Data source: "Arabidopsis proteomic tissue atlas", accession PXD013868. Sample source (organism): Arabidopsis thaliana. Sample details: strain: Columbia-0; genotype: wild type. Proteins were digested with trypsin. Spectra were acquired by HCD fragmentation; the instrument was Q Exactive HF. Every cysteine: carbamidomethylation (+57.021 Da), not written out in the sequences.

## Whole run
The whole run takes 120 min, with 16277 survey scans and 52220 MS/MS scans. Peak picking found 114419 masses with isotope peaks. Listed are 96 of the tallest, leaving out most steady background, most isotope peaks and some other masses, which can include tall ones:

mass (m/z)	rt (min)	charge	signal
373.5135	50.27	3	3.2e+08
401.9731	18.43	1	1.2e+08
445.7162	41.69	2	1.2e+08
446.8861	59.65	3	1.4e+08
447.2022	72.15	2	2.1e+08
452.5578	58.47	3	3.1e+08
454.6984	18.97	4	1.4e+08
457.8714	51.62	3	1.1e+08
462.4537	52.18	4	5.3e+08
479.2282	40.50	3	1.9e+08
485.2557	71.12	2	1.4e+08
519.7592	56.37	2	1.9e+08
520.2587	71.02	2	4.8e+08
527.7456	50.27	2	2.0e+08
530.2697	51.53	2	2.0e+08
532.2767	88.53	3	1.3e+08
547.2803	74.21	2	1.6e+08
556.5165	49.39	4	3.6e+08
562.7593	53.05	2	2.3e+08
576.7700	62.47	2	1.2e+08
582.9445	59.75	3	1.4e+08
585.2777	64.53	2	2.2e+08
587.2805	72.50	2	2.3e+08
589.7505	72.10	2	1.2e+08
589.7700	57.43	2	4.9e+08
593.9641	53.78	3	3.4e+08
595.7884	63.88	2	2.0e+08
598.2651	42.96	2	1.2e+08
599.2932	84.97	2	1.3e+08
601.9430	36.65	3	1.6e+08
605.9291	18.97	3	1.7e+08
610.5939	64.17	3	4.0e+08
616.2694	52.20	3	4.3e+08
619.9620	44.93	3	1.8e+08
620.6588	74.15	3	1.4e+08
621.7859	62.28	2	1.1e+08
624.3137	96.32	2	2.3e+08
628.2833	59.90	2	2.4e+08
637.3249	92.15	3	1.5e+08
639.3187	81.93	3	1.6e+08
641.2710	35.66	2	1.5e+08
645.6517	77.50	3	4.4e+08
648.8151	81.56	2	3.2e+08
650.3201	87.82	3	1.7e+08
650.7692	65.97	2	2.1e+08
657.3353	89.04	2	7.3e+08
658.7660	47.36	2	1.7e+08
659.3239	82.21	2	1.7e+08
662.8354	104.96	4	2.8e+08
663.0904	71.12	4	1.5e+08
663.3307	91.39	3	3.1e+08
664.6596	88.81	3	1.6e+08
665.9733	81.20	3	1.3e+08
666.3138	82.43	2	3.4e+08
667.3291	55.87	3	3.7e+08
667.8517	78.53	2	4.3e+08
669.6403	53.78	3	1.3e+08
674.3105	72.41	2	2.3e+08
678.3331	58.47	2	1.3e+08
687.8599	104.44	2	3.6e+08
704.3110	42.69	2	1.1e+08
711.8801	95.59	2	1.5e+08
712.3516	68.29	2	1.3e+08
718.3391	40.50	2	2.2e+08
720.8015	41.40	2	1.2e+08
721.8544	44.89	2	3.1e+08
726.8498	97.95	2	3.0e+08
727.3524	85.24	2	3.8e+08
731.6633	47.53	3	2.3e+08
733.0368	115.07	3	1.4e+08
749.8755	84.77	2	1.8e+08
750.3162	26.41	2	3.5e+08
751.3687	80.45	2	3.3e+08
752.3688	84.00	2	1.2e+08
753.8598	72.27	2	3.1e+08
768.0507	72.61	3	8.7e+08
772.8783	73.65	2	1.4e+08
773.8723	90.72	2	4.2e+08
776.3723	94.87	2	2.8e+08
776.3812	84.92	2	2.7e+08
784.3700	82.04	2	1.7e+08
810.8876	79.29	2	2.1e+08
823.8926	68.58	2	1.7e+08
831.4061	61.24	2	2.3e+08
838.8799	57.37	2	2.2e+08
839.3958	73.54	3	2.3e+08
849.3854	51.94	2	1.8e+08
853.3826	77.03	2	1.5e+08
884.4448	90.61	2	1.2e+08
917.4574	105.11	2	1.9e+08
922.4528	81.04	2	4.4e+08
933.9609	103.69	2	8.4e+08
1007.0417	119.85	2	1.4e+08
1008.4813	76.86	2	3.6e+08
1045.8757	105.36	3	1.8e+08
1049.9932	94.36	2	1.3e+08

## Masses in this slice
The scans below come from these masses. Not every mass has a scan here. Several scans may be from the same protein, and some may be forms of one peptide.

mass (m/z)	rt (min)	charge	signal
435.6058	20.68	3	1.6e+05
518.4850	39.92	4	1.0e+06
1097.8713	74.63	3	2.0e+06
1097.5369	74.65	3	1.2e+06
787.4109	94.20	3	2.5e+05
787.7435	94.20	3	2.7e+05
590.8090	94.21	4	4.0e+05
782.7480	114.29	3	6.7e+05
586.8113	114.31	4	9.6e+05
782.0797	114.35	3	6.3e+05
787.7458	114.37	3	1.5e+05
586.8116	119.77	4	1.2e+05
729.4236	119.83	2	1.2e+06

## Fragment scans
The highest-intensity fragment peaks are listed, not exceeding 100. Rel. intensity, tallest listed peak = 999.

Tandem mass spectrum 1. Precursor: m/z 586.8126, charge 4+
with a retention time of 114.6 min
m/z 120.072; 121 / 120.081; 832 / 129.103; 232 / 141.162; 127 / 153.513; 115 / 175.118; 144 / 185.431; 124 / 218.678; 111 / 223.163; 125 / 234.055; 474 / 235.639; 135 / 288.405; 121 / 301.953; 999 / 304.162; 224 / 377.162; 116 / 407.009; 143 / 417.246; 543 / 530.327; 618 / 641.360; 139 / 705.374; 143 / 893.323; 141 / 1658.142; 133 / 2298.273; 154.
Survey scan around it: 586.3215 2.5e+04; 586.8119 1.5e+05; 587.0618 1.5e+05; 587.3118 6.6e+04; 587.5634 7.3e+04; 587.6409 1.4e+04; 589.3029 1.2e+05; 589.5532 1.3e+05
Rank 1: KLLDVTETIHEEMFQLIER
Certainty: 0.60
Runners-up: other [0.40]
Protein: Transmembrane emp24 domain-containing protein p24delta11 (At3g29070, Q9LJV9), if the peptide is right
Peak assignments:
175.118	y1
304.162	y2
417.246	y3
530.327	y4
641.360	y5-NH3
120.081	Imm-F

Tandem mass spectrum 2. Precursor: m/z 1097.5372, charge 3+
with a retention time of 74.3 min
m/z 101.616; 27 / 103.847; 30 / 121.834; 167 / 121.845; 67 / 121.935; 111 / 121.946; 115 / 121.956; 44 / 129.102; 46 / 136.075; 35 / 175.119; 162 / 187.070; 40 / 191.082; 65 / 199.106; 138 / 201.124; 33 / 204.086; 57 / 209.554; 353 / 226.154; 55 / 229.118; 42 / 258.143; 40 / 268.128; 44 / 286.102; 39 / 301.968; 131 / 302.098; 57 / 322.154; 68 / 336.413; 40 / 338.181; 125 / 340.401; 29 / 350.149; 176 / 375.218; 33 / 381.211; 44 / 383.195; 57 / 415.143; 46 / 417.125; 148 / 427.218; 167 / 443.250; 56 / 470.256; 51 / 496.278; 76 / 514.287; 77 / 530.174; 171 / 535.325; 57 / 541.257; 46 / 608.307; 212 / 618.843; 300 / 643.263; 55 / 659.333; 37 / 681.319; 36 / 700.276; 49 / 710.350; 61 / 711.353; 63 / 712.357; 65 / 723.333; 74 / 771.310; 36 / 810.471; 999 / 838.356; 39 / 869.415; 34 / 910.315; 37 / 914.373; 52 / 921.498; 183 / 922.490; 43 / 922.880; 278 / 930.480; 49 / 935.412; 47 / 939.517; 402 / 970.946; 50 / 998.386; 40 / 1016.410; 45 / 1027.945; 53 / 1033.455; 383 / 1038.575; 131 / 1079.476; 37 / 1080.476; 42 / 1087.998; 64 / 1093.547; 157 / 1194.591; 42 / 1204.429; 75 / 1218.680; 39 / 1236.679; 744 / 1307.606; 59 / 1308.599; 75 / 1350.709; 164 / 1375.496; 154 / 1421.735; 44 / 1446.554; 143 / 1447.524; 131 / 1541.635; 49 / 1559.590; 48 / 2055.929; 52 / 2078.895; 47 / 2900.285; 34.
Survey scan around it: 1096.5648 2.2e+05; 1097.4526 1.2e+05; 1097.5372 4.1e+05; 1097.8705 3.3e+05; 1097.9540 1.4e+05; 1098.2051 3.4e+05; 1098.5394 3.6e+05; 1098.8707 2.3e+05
Rank 1: LDLTAPKDPNETSN[Deamidated]GEDAANPTVEPPQLVEK
Certainty: 0.80
Runners-up: other [0.20]
Protein: BAHD acyltransferase DCR (DCR, Q9FF86), if the peptide is right
Peak assignments:
375.218	y3
810.471	y7
939.517	y8
470.256	y8++
1038.575	y9
1236.679	y11
618.843	y11++
1350.709	y12
229.118	b2
443.250	b4
514.287	b5
1194.591	b11
935.412	b18++
970.946	b19++
1027.945	b20++
129.102	y1-H2O
258.143	y2-H2O
921.498	y8-H2O
922.490	y8-NH3
1218.680	y11-H2O
496.278	b5-H2O
201.124	a2
302.098	internal-N[Deamidated]GE
417.125	internal-N[Deamidated]GED
427.218	internal-PTVE
535.325	internal-PPQLV
681.319	internal-PKDPNE

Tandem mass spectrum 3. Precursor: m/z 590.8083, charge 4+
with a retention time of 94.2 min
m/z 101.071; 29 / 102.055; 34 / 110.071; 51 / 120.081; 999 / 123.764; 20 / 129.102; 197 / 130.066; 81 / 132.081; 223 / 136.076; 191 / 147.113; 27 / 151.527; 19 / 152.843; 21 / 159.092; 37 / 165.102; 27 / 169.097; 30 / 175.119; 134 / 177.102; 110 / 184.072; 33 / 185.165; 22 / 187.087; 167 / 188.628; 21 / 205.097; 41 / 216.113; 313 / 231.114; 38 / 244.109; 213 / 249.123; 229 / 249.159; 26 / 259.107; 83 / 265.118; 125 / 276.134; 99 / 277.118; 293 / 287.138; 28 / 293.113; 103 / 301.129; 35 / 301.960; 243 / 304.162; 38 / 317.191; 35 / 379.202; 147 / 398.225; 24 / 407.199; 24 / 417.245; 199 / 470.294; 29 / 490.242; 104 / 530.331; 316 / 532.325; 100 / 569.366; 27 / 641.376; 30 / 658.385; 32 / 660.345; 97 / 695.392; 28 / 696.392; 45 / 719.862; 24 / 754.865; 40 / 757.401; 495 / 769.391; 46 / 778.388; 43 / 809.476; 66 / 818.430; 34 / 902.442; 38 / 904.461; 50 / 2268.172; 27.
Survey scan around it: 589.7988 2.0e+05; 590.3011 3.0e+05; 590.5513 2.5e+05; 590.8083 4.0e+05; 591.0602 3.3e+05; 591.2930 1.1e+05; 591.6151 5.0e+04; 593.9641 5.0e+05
Rank 1: KLLDVTETIHEEM[Oxidation]FQLIER
Certainty: 0.90
Protein: Transmembrane emp24 domain-containing protein p24delta11 (At3g29070, Q9LJV9)
Peak assignments:
175.119	y1
304.162	y2
417.245	y3
530.331	y4
658.385	y5
470.294	b4
569.366	b5
778.388	b13++
287.138	y2-NH3
769.391	b13-H2O++
101.071	Imm-Q
102.055	Imm-E
110.071	Imm-H
120.081	Imm-F

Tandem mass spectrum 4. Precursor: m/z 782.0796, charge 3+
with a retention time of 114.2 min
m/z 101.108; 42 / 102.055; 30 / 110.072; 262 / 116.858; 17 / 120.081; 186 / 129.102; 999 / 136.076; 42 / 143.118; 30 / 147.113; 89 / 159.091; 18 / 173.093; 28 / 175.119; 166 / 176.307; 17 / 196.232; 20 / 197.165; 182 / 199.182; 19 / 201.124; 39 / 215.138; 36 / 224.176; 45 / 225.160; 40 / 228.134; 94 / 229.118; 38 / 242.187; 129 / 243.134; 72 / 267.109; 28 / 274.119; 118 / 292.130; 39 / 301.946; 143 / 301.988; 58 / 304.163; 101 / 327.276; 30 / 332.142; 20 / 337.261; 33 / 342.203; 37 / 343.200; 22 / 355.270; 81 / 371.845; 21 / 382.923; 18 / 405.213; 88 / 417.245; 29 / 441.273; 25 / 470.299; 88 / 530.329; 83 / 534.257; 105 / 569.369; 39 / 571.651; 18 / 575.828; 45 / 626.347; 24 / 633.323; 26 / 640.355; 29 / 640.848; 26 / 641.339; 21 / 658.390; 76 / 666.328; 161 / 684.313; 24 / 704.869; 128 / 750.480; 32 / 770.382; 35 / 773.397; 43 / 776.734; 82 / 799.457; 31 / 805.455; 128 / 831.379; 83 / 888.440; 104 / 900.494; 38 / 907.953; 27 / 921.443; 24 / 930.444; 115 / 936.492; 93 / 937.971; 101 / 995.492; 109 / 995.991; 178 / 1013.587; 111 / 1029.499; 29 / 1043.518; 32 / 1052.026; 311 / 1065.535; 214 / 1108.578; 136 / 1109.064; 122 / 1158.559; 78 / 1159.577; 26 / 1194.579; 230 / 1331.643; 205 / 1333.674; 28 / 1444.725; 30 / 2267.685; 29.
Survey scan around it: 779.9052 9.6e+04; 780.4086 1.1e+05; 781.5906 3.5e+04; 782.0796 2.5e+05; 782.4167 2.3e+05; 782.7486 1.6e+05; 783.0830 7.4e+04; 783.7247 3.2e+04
Against scan 3, the neutral mass is about 15.99 Da lighter. Shared peaks include scan 3's b4, b5, y1, y2, y3, y4 and y5. Moved by the same mass, divided by the ion's charge: that scan's b13++ to 770.382.
Rank 1: KLLDVTETIHEEMFQLIER
Certainty: 0.99
Protein: Transmembrane emp24 domain-containing protein p24delta11 (At3g29070, Q9LJV9)
Peak assignments:
175.119	y1
304.163	y2
417.245	y3
530.329	y4
658.390	y5
805.455	y6
936.492	y7
1065.535	y8
1194.579	y9
1331.643	y10
666.328	y10++
1444.725	y11
773.397	y12++
888.440	y14++
937.971	y15++
995.492	y16++
1052.026	y17++
1108.578	y18++
242.187	b2
355.270	b3
470.299	b4
569.369	b5
799.457	b7
900.494	b8
1013.587	b9
575.828	b10++
640.355	b11++
704.869	b12++
770.382	b13++
907.953	b15++
1043.518	y17-NH3++
224.176	b2-H2O
225.160	b2-NH3
337.261	b3-H2O
101.108	a1
327.276	a3
201.124	internal-VT
215.138	internal-TI
229.118	internal-LD
243.134	internal-IE
267.109	internal-HE
342.203	internal-LLD
441.273	internal-LLDV
102.055	Imm-E
110.072	Imm-H
120.081	Imm-F
995.991	y16++ isotope

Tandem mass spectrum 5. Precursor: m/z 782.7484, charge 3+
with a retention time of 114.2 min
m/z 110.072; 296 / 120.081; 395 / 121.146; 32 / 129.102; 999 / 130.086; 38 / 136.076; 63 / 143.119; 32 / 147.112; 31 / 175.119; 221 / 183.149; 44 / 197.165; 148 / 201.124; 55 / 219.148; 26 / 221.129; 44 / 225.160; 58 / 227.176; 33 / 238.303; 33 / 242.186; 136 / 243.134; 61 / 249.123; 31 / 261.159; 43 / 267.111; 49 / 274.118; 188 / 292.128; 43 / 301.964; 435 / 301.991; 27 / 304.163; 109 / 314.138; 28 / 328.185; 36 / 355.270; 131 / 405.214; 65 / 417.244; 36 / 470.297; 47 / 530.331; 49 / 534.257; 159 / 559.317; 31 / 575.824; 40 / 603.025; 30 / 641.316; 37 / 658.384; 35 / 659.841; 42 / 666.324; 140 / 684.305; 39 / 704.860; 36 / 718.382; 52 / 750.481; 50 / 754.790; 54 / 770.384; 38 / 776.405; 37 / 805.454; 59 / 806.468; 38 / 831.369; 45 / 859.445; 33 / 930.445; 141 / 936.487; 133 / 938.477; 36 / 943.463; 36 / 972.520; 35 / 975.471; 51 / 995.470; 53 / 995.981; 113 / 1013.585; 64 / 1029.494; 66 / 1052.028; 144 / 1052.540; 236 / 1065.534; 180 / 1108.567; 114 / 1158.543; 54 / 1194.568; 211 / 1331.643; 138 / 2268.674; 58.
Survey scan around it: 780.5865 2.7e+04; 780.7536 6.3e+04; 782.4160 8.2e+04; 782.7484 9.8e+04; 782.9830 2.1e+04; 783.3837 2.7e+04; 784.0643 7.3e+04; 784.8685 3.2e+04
Rank 1: KLLDVTETIHEEMFQLIER with an M+2 precursor
Certainty: 0.99
Protein: Transmembrane emp24 domain-containing protein p24delta11 (At3g29070, Q9LJV9)
Peak assignments:
175.119	y1
304.163	y2
417.244	y3
530.331	y4
658.384	y5
805.454	y6
936.487	y7
1065.534	y8
1194.568	y9
1331.643	y10
666.324	y10++
995.470	y16++
1052.028	y17++
1108.567	y18++
242.186	b2
355.270	b3
470.297	b4
1013.585	b9
575.824	b10++
704.860	b12++
770.384	b13++
225.160	b2-NH3
776.405	precursor-NH3+++
201.124	internal-VT
227.176	internal-LL
243.134	internal-IE
267.111	internal-HE
328.185	internal-LDV
110.072	Imm-H
120.081	Imm-F

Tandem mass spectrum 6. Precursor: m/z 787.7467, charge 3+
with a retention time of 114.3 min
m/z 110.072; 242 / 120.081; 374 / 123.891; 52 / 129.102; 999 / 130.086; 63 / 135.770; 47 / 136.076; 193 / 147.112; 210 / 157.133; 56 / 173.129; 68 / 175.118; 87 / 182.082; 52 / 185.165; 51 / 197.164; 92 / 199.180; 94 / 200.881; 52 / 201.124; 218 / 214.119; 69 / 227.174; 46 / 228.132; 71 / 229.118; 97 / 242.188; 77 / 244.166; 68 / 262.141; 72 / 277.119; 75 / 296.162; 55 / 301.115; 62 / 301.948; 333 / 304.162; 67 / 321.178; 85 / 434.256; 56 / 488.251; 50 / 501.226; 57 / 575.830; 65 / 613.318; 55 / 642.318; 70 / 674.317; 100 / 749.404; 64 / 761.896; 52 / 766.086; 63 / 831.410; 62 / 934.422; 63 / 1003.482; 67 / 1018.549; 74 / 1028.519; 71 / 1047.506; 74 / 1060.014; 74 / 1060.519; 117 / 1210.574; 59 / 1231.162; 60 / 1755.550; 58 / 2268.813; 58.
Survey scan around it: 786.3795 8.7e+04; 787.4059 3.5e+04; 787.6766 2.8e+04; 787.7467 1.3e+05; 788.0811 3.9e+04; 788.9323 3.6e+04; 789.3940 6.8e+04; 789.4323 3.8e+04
Rank 1: KLLDVTETIHEEM[Oxidation]FQLIER with an M+1 precursor
Certainty: 0.85
Runners-up: other [0.15]
Protein: Transmembrane emp24 domain-containing protein p24delta11 (At3g29070, Q9LJV9)
Peak assignments:
175.118	y1
304.162	y2
1210.574	y9
674.317	y10++
1003.482	y16++
1060.014	y17++
242.188	b2
575.830	b10++
321.178	y5-NH3++
642.318	y10-CH4SO++
110.072	Imm-H
120.081	Imm-F
1060.519	y17++ isotope

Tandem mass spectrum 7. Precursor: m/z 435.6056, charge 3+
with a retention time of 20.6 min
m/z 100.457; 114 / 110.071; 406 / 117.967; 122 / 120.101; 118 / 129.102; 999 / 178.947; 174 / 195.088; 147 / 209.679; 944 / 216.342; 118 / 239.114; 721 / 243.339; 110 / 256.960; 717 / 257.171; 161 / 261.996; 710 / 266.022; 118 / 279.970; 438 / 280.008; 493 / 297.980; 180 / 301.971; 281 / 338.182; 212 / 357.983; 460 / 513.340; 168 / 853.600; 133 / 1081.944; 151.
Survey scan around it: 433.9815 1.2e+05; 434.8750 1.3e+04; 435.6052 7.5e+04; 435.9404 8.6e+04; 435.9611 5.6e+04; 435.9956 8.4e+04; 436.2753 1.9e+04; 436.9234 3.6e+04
Rank 1: THVKPTKPVLGK
Certainty: 0.90
Protein: BAHD acyltransferase DCR (DCR, Q9FF86)
Peak assignments:
513.340	y5
257.171	y5++
239.114	b2
338.182	b3
129.102	y1-H2O
110.071	Imm-H

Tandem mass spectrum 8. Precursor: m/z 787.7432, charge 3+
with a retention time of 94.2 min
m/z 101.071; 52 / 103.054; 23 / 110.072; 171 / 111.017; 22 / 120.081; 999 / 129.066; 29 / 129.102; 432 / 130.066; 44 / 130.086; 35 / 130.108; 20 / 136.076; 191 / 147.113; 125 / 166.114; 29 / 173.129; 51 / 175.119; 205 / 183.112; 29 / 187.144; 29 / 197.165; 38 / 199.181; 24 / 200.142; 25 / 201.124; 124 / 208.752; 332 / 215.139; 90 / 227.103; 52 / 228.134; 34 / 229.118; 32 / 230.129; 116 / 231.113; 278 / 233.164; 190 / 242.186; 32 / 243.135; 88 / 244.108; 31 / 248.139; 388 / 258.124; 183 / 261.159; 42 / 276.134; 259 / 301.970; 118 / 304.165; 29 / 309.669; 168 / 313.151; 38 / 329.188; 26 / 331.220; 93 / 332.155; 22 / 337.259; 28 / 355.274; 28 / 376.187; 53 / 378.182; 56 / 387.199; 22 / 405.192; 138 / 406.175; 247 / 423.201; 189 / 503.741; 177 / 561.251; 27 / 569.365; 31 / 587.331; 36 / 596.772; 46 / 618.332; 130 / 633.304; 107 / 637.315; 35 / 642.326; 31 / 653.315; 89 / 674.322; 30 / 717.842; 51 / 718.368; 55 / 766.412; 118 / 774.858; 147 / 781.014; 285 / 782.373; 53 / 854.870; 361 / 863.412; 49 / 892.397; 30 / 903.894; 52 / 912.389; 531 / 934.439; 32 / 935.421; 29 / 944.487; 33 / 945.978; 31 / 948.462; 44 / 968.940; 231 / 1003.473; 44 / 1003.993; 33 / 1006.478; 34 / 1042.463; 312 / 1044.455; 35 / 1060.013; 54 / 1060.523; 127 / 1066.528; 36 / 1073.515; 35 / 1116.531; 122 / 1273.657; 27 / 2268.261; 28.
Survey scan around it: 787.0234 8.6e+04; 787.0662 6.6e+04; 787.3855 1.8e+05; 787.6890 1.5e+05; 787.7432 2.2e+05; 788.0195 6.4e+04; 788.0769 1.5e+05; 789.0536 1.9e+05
Rank 1: KLLDVTETIHEEM[Oxidation]FQLIER with an M+1 precursor
Certainty: 0.55
Runners-up: other [0.45]
Protein: Transmembrane emp24 domain-containing protein p24delta11 (At3g29070, Q9LJV9), if the peptide is right
Peak assignments:
175.119	y1
304.165	y2
674.322	y10++
945.978	y15++
1003.473	y16++
1060.013	y17++
242.186	b2
355.274	b3
569.365	b5
642.326	y10-CH4SO++
337.259	b3-H2O
101.071	Imm-Q
110.072	Imm-H
120.081	Imm-F
1060.523	y17++ isotope

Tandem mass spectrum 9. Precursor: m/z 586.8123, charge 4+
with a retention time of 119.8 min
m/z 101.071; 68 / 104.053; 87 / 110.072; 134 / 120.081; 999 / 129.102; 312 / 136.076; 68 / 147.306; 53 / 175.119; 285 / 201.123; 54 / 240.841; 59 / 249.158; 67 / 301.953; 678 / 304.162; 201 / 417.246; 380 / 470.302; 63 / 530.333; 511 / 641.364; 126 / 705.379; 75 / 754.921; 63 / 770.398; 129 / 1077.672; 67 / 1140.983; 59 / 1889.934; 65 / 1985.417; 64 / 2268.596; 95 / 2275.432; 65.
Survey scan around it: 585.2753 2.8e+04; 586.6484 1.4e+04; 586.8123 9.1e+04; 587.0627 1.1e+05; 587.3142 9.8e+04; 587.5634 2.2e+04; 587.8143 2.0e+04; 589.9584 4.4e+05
Same neutral mass as scan 4, at another charge, but 6 min later. Shared peaks include that scan's b4, b13++, y1, y2, y3 and y4.
Rank 1: KLLDVTETIHEEMFQLIER
Certainty: 0.90
Protein: Transmembrane emp24 domain-containing protein p24delta11 (At3g29070, Q9LJV9)
Peak assignments:
175.119	y1
304.162	y2
417.246	y3
530.333	y4
470.302	b4
770.398	b13++
641.364	y5-NH3
201.123	internal-VT
101.071	Imm-Q
104.053	Imm-M
110.072	Imm-H
120.081	Imm-F

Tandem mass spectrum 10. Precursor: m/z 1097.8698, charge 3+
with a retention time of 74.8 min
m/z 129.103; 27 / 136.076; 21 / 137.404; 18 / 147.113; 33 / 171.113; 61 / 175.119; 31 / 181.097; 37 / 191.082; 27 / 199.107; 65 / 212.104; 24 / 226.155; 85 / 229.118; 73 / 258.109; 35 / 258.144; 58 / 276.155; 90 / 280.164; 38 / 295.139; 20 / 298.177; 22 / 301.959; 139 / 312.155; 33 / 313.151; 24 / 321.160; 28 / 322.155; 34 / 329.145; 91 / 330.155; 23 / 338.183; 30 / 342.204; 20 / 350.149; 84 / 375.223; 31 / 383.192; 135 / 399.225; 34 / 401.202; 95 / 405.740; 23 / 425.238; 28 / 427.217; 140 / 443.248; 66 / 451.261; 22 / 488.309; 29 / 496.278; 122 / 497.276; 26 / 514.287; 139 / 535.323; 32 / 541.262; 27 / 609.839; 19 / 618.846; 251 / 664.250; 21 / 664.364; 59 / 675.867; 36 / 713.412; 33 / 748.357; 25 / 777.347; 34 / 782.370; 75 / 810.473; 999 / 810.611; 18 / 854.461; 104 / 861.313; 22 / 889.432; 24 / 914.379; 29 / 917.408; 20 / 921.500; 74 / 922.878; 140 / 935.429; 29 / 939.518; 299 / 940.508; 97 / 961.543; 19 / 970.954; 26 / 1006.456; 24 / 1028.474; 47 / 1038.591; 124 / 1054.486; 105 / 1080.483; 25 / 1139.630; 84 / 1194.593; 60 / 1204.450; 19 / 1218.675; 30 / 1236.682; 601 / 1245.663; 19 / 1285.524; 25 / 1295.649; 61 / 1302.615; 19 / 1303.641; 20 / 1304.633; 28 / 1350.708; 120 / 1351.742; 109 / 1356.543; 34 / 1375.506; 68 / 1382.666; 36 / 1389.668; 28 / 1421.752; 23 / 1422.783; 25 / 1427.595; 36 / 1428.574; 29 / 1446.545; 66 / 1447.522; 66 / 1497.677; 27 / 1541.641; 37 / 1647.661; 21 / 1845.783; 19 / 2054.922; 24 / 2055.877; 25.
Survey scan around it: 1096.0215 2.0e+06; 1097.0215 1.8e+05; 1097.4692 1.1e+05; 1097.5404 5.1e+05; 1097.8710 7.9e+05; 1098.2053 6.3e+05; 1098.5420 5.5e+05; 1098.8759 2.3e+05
Rank 1: LDLTAPKDPNETSN[Deamidated]GEDAANPTVEPPQLVEK with an M+1 precursor
Certainty: 0.90
Protein: BAHD acyltransferase DCR (DCR, Q9FF86)
Peak assignments:
147.113	y1
276.155	y2
375.223	y3
488.309	y4
713.412	y6
810.473	y7
405.740	y7++
939.518	y8
1038.591	y9
1139.630	y10
1236.682	y11
618.846	y11++
1350.708	y12
675.867	y12++
1421.752	y13
229.118	b2
342.204	b3
443.248	b4
514.287	b5
854.461	b8
1194.593	b11
1295.649	b12
1382.666	b13
935.429	b18++
970.954	b19++
2054.922	b20
129.103	y1-H2O
258.144	y2-H2O
921.500	y8-H2O
1218.675	y11-H2O
609.839	y11-H2O++
425.238	b4-H2O
496.278	b5-H2O
171.113	internal-PT-CO
181.097	internal-PT-H2O
199.107	internal-PT
212.104	internal-PN
226.155	internal-PK
258.109	internal-DAA
280.164	internal-PTV-H2O
295.139	internal-NPT-H2O
298.177	internal-PTV
313.151	internal-NPT
401.202	internal-DLTA
427.217	internal-PTVE
535.323	internal-PPQLV
664.364	internal-PPQLVE

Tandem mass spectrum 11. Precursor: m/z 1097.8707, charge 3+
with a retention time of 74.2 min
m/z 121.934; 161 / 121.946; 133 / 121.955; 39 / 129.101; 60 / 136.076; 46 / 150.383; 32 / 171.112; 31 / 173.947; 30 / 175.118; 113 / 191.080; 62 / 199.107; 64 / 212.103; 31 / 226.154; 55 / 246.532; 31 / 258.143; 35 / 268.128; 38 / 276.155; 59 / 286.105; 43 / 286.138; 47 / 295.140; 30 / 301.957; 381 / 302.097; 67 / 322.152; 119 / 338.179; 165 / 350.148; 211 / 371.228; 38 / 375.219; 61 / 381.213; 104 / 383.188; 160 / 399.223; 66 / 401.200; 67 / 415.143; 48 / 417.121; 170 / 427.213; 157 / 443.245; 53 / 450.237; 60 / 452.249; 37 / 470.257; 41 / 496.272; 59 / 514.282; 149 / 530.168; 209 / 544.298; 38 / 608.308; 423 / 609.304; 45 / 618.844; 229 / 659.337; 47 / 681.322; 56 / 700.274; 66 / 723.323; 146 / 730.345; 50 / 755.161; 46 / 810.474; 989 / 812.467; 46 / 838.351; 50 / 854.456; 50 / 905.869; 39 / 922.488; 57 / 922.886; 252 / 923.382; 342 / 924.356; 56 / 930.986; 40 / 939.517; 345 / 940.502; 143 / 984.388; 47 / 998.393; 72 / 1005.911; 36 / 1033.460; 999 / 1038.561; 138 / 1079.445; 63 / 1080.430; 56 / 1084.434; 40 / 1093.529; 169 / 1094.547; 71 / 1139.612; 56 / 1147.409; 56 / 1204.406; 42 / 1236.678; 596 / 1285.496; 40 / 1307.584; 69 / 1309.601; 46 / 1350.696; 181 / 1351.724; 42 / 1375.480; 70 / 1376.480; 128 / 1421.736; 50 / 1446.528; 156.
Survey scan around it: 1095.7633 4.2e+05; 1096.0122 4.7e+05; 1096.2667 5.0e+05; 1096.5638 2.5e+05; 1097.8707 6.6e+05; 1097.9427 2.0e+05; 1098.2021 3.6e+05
Rank 1: LDLTAPKDPNETSN[Deamidated]GEDAANPTVEPPQLVEK with an M+1 precursor
Certainty: 0.75
Runners-up: LDLTAPKDPN[Deamidated]ETSNGEDAANPTVEPPQLVEK with an M+1 precursor [0.10]; other [0.15]
Protein: BAHD acyltransferase DCR (DCR, Q9FF86)
Peak assignments (top candidate):
276.155	y2
375.219	y3
810.474	y7
939.517	y8
470.257	y8++
1038.561	y9
1139.612	y10
1236.678	y11
618.844	y11++
1350.696	y12
1421.736	y13
443.245	b4
514.282	b5
854.456	b8
129.101	y1-H2O
258.143	y2-H2O
922.488	y8-NH3
496.272	b5-H2O
302.097	internal-N[Deamidated]GE
401.200	internal-DLTA
417.121	internal-N[Deamidated]GED
427.213	internal-PTVE

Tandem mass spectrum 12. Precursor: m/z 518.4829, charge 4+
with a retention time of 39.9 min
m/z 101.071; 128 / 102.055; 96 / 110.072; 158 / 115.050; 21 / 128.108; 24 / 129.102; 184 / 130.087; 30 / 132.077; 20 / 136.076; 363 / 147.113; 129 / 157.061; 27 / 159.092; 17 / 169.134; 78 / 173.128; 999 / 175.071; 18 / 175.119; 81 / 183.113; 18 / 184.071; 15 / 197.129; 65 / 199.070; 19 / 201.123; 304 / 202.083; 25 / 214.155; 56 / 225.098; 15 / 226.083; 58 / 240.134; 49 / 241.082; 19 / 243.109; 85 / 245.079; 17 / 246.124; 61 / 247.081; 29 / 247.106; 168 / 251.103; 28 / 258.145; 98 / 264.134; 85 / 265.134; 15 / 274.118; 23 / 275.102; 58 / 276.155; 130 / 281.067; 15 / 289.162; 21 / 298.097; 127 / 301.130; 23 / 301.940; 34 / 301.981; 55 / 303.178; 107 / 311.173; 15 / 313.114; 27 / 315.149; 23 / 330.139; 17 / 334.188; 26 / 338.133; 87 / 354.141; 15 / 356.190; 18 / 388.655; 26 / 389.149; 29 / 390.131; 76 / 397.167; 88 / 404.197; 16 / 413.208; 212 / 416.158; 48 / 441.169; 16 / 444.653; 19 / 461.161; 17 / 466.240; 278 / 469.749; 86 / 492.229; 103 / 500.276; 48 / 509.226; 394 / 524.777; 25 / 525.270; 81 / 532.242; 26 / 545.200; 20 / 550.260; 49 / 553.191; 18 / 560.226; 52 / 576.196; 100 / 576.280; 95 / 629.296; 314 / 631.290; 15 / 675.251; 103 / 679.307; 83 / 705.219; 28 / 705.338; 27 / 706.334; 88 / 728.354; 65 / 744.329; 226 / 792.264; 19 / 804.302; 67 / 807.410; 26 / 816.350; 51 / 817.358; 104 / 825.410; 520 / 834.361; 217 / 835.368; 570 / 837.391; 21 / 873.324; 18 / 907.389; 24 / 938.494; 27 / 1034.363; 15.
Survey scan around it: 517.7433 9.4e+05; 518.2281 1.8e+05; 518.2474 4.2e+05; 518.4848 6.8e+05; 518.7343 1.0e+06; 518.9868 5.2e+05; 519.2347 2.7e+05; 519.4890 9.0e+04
Rank 1: VCHYDESNQLPVHSEEK
Certainty: 0.99
Protein: Trihelix transcription factor GT-1 (GT-1, Q9FX53)
Peak assignments:
147.113	y1
276.155	y2
492.229	y4
629.296	y5
315.149	y5++
728.354	y6
825.410	y7
413.208	y7++
938.494	y8
469.749	y8++
356.190	y9+++
397.167	b3
560.226	b4
675.251	b5
338.133	b5++
804.302	b6
129.102	y1-H2O
130.087	y1-NH3
258.145	y2-H2O
807.410	y7-H2O
404.197	y7-H2O++
524.777	y9-H2O++
525.270	y9-NH3++
873.324	b7-H2O
330.139	internal-SNQ
334.188	internal-PVH
354.141	internal-HSE
416.158	internal-HYD
461.161	internal-CHY
545.200	internal-HYDE
550.260	internal-PVHSE
679.307	internal-PVHSEE
101.071	Imm-Q
102.055	Imm-E
110.072	Imm-H
136.076	Imm-Y

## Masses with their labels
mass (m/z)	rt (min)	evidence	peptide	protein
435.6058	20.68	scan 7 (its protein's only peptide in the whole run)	THVKPTKPVLGK	DCR (rests on one peptide)
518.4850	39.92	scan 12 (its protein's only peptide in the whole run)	VCHYDESNQLPVHSEEK	GT-1 (rests on one peptide)
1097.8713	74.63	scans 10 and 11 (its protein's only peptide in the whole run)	LDLTAPKDPNETSN[Deamidated]GEDAANPTVEPPQLVEK with an M+1 precursor	DCR (rests on one peptide)
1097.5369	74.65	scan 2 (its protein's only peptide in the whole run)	LDLTAPKDPNETSN[Deamidated]GEDAANPTVEPPQLVEK (uncertain)	DCR, if the peptide is right (rests on one peptide)
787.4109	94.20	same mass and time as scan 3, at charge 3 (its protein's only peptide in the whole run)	KLLDVTETIHEEM[Oxidation]FQLIER	At3g29070 (rests on one peptide)
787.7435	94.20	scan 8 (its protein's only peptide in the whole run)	KLLDVTETIHEEM[Oxidation]FQLIER with an M+1 precursor (uncertain)	At3g29070, if the peptide is right (rests on one peptide)
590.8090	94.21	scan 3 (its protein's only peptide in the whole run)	KLLDVTETIHEEM[Oxidation]FQLIER	At3g29070 (rests on one peptide)
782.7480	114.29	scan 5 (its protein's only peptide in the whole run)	KLLDVTETIHEEMFQLIER with an M+2 precursor	At3g29070 (rests on one peptide)
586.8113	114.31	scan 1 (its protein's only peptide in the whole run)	KLLDVTETIHEEMFQLIER (uncertain)	At3g29070, if the peptide is right (rests on one peptide)
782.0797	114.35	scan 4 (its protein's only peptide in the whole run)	KLLDVTETIHEEMFQLIER	At3g29070 (rests on one peptide)
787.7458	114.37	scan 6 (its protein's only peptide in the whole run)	KLLDVTETIHEEM[Oxidation]FQLIER with an M+1 precursor	At3g29070 (rests on one peptide)
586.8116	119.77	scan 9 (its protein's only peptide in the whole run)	KLLDVTETIHEEMFQLIER	At3g29070 (rests on one peptide)
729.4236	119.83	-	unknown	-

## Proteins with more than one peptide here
- Scans 7, 10 and 11: 2 peptides of BAHD acyltransferase DCR (DCR, Q9FF86). These scans cover residues 9-20 and 211-241 of its 484 residues. Scan 2 may belong here too.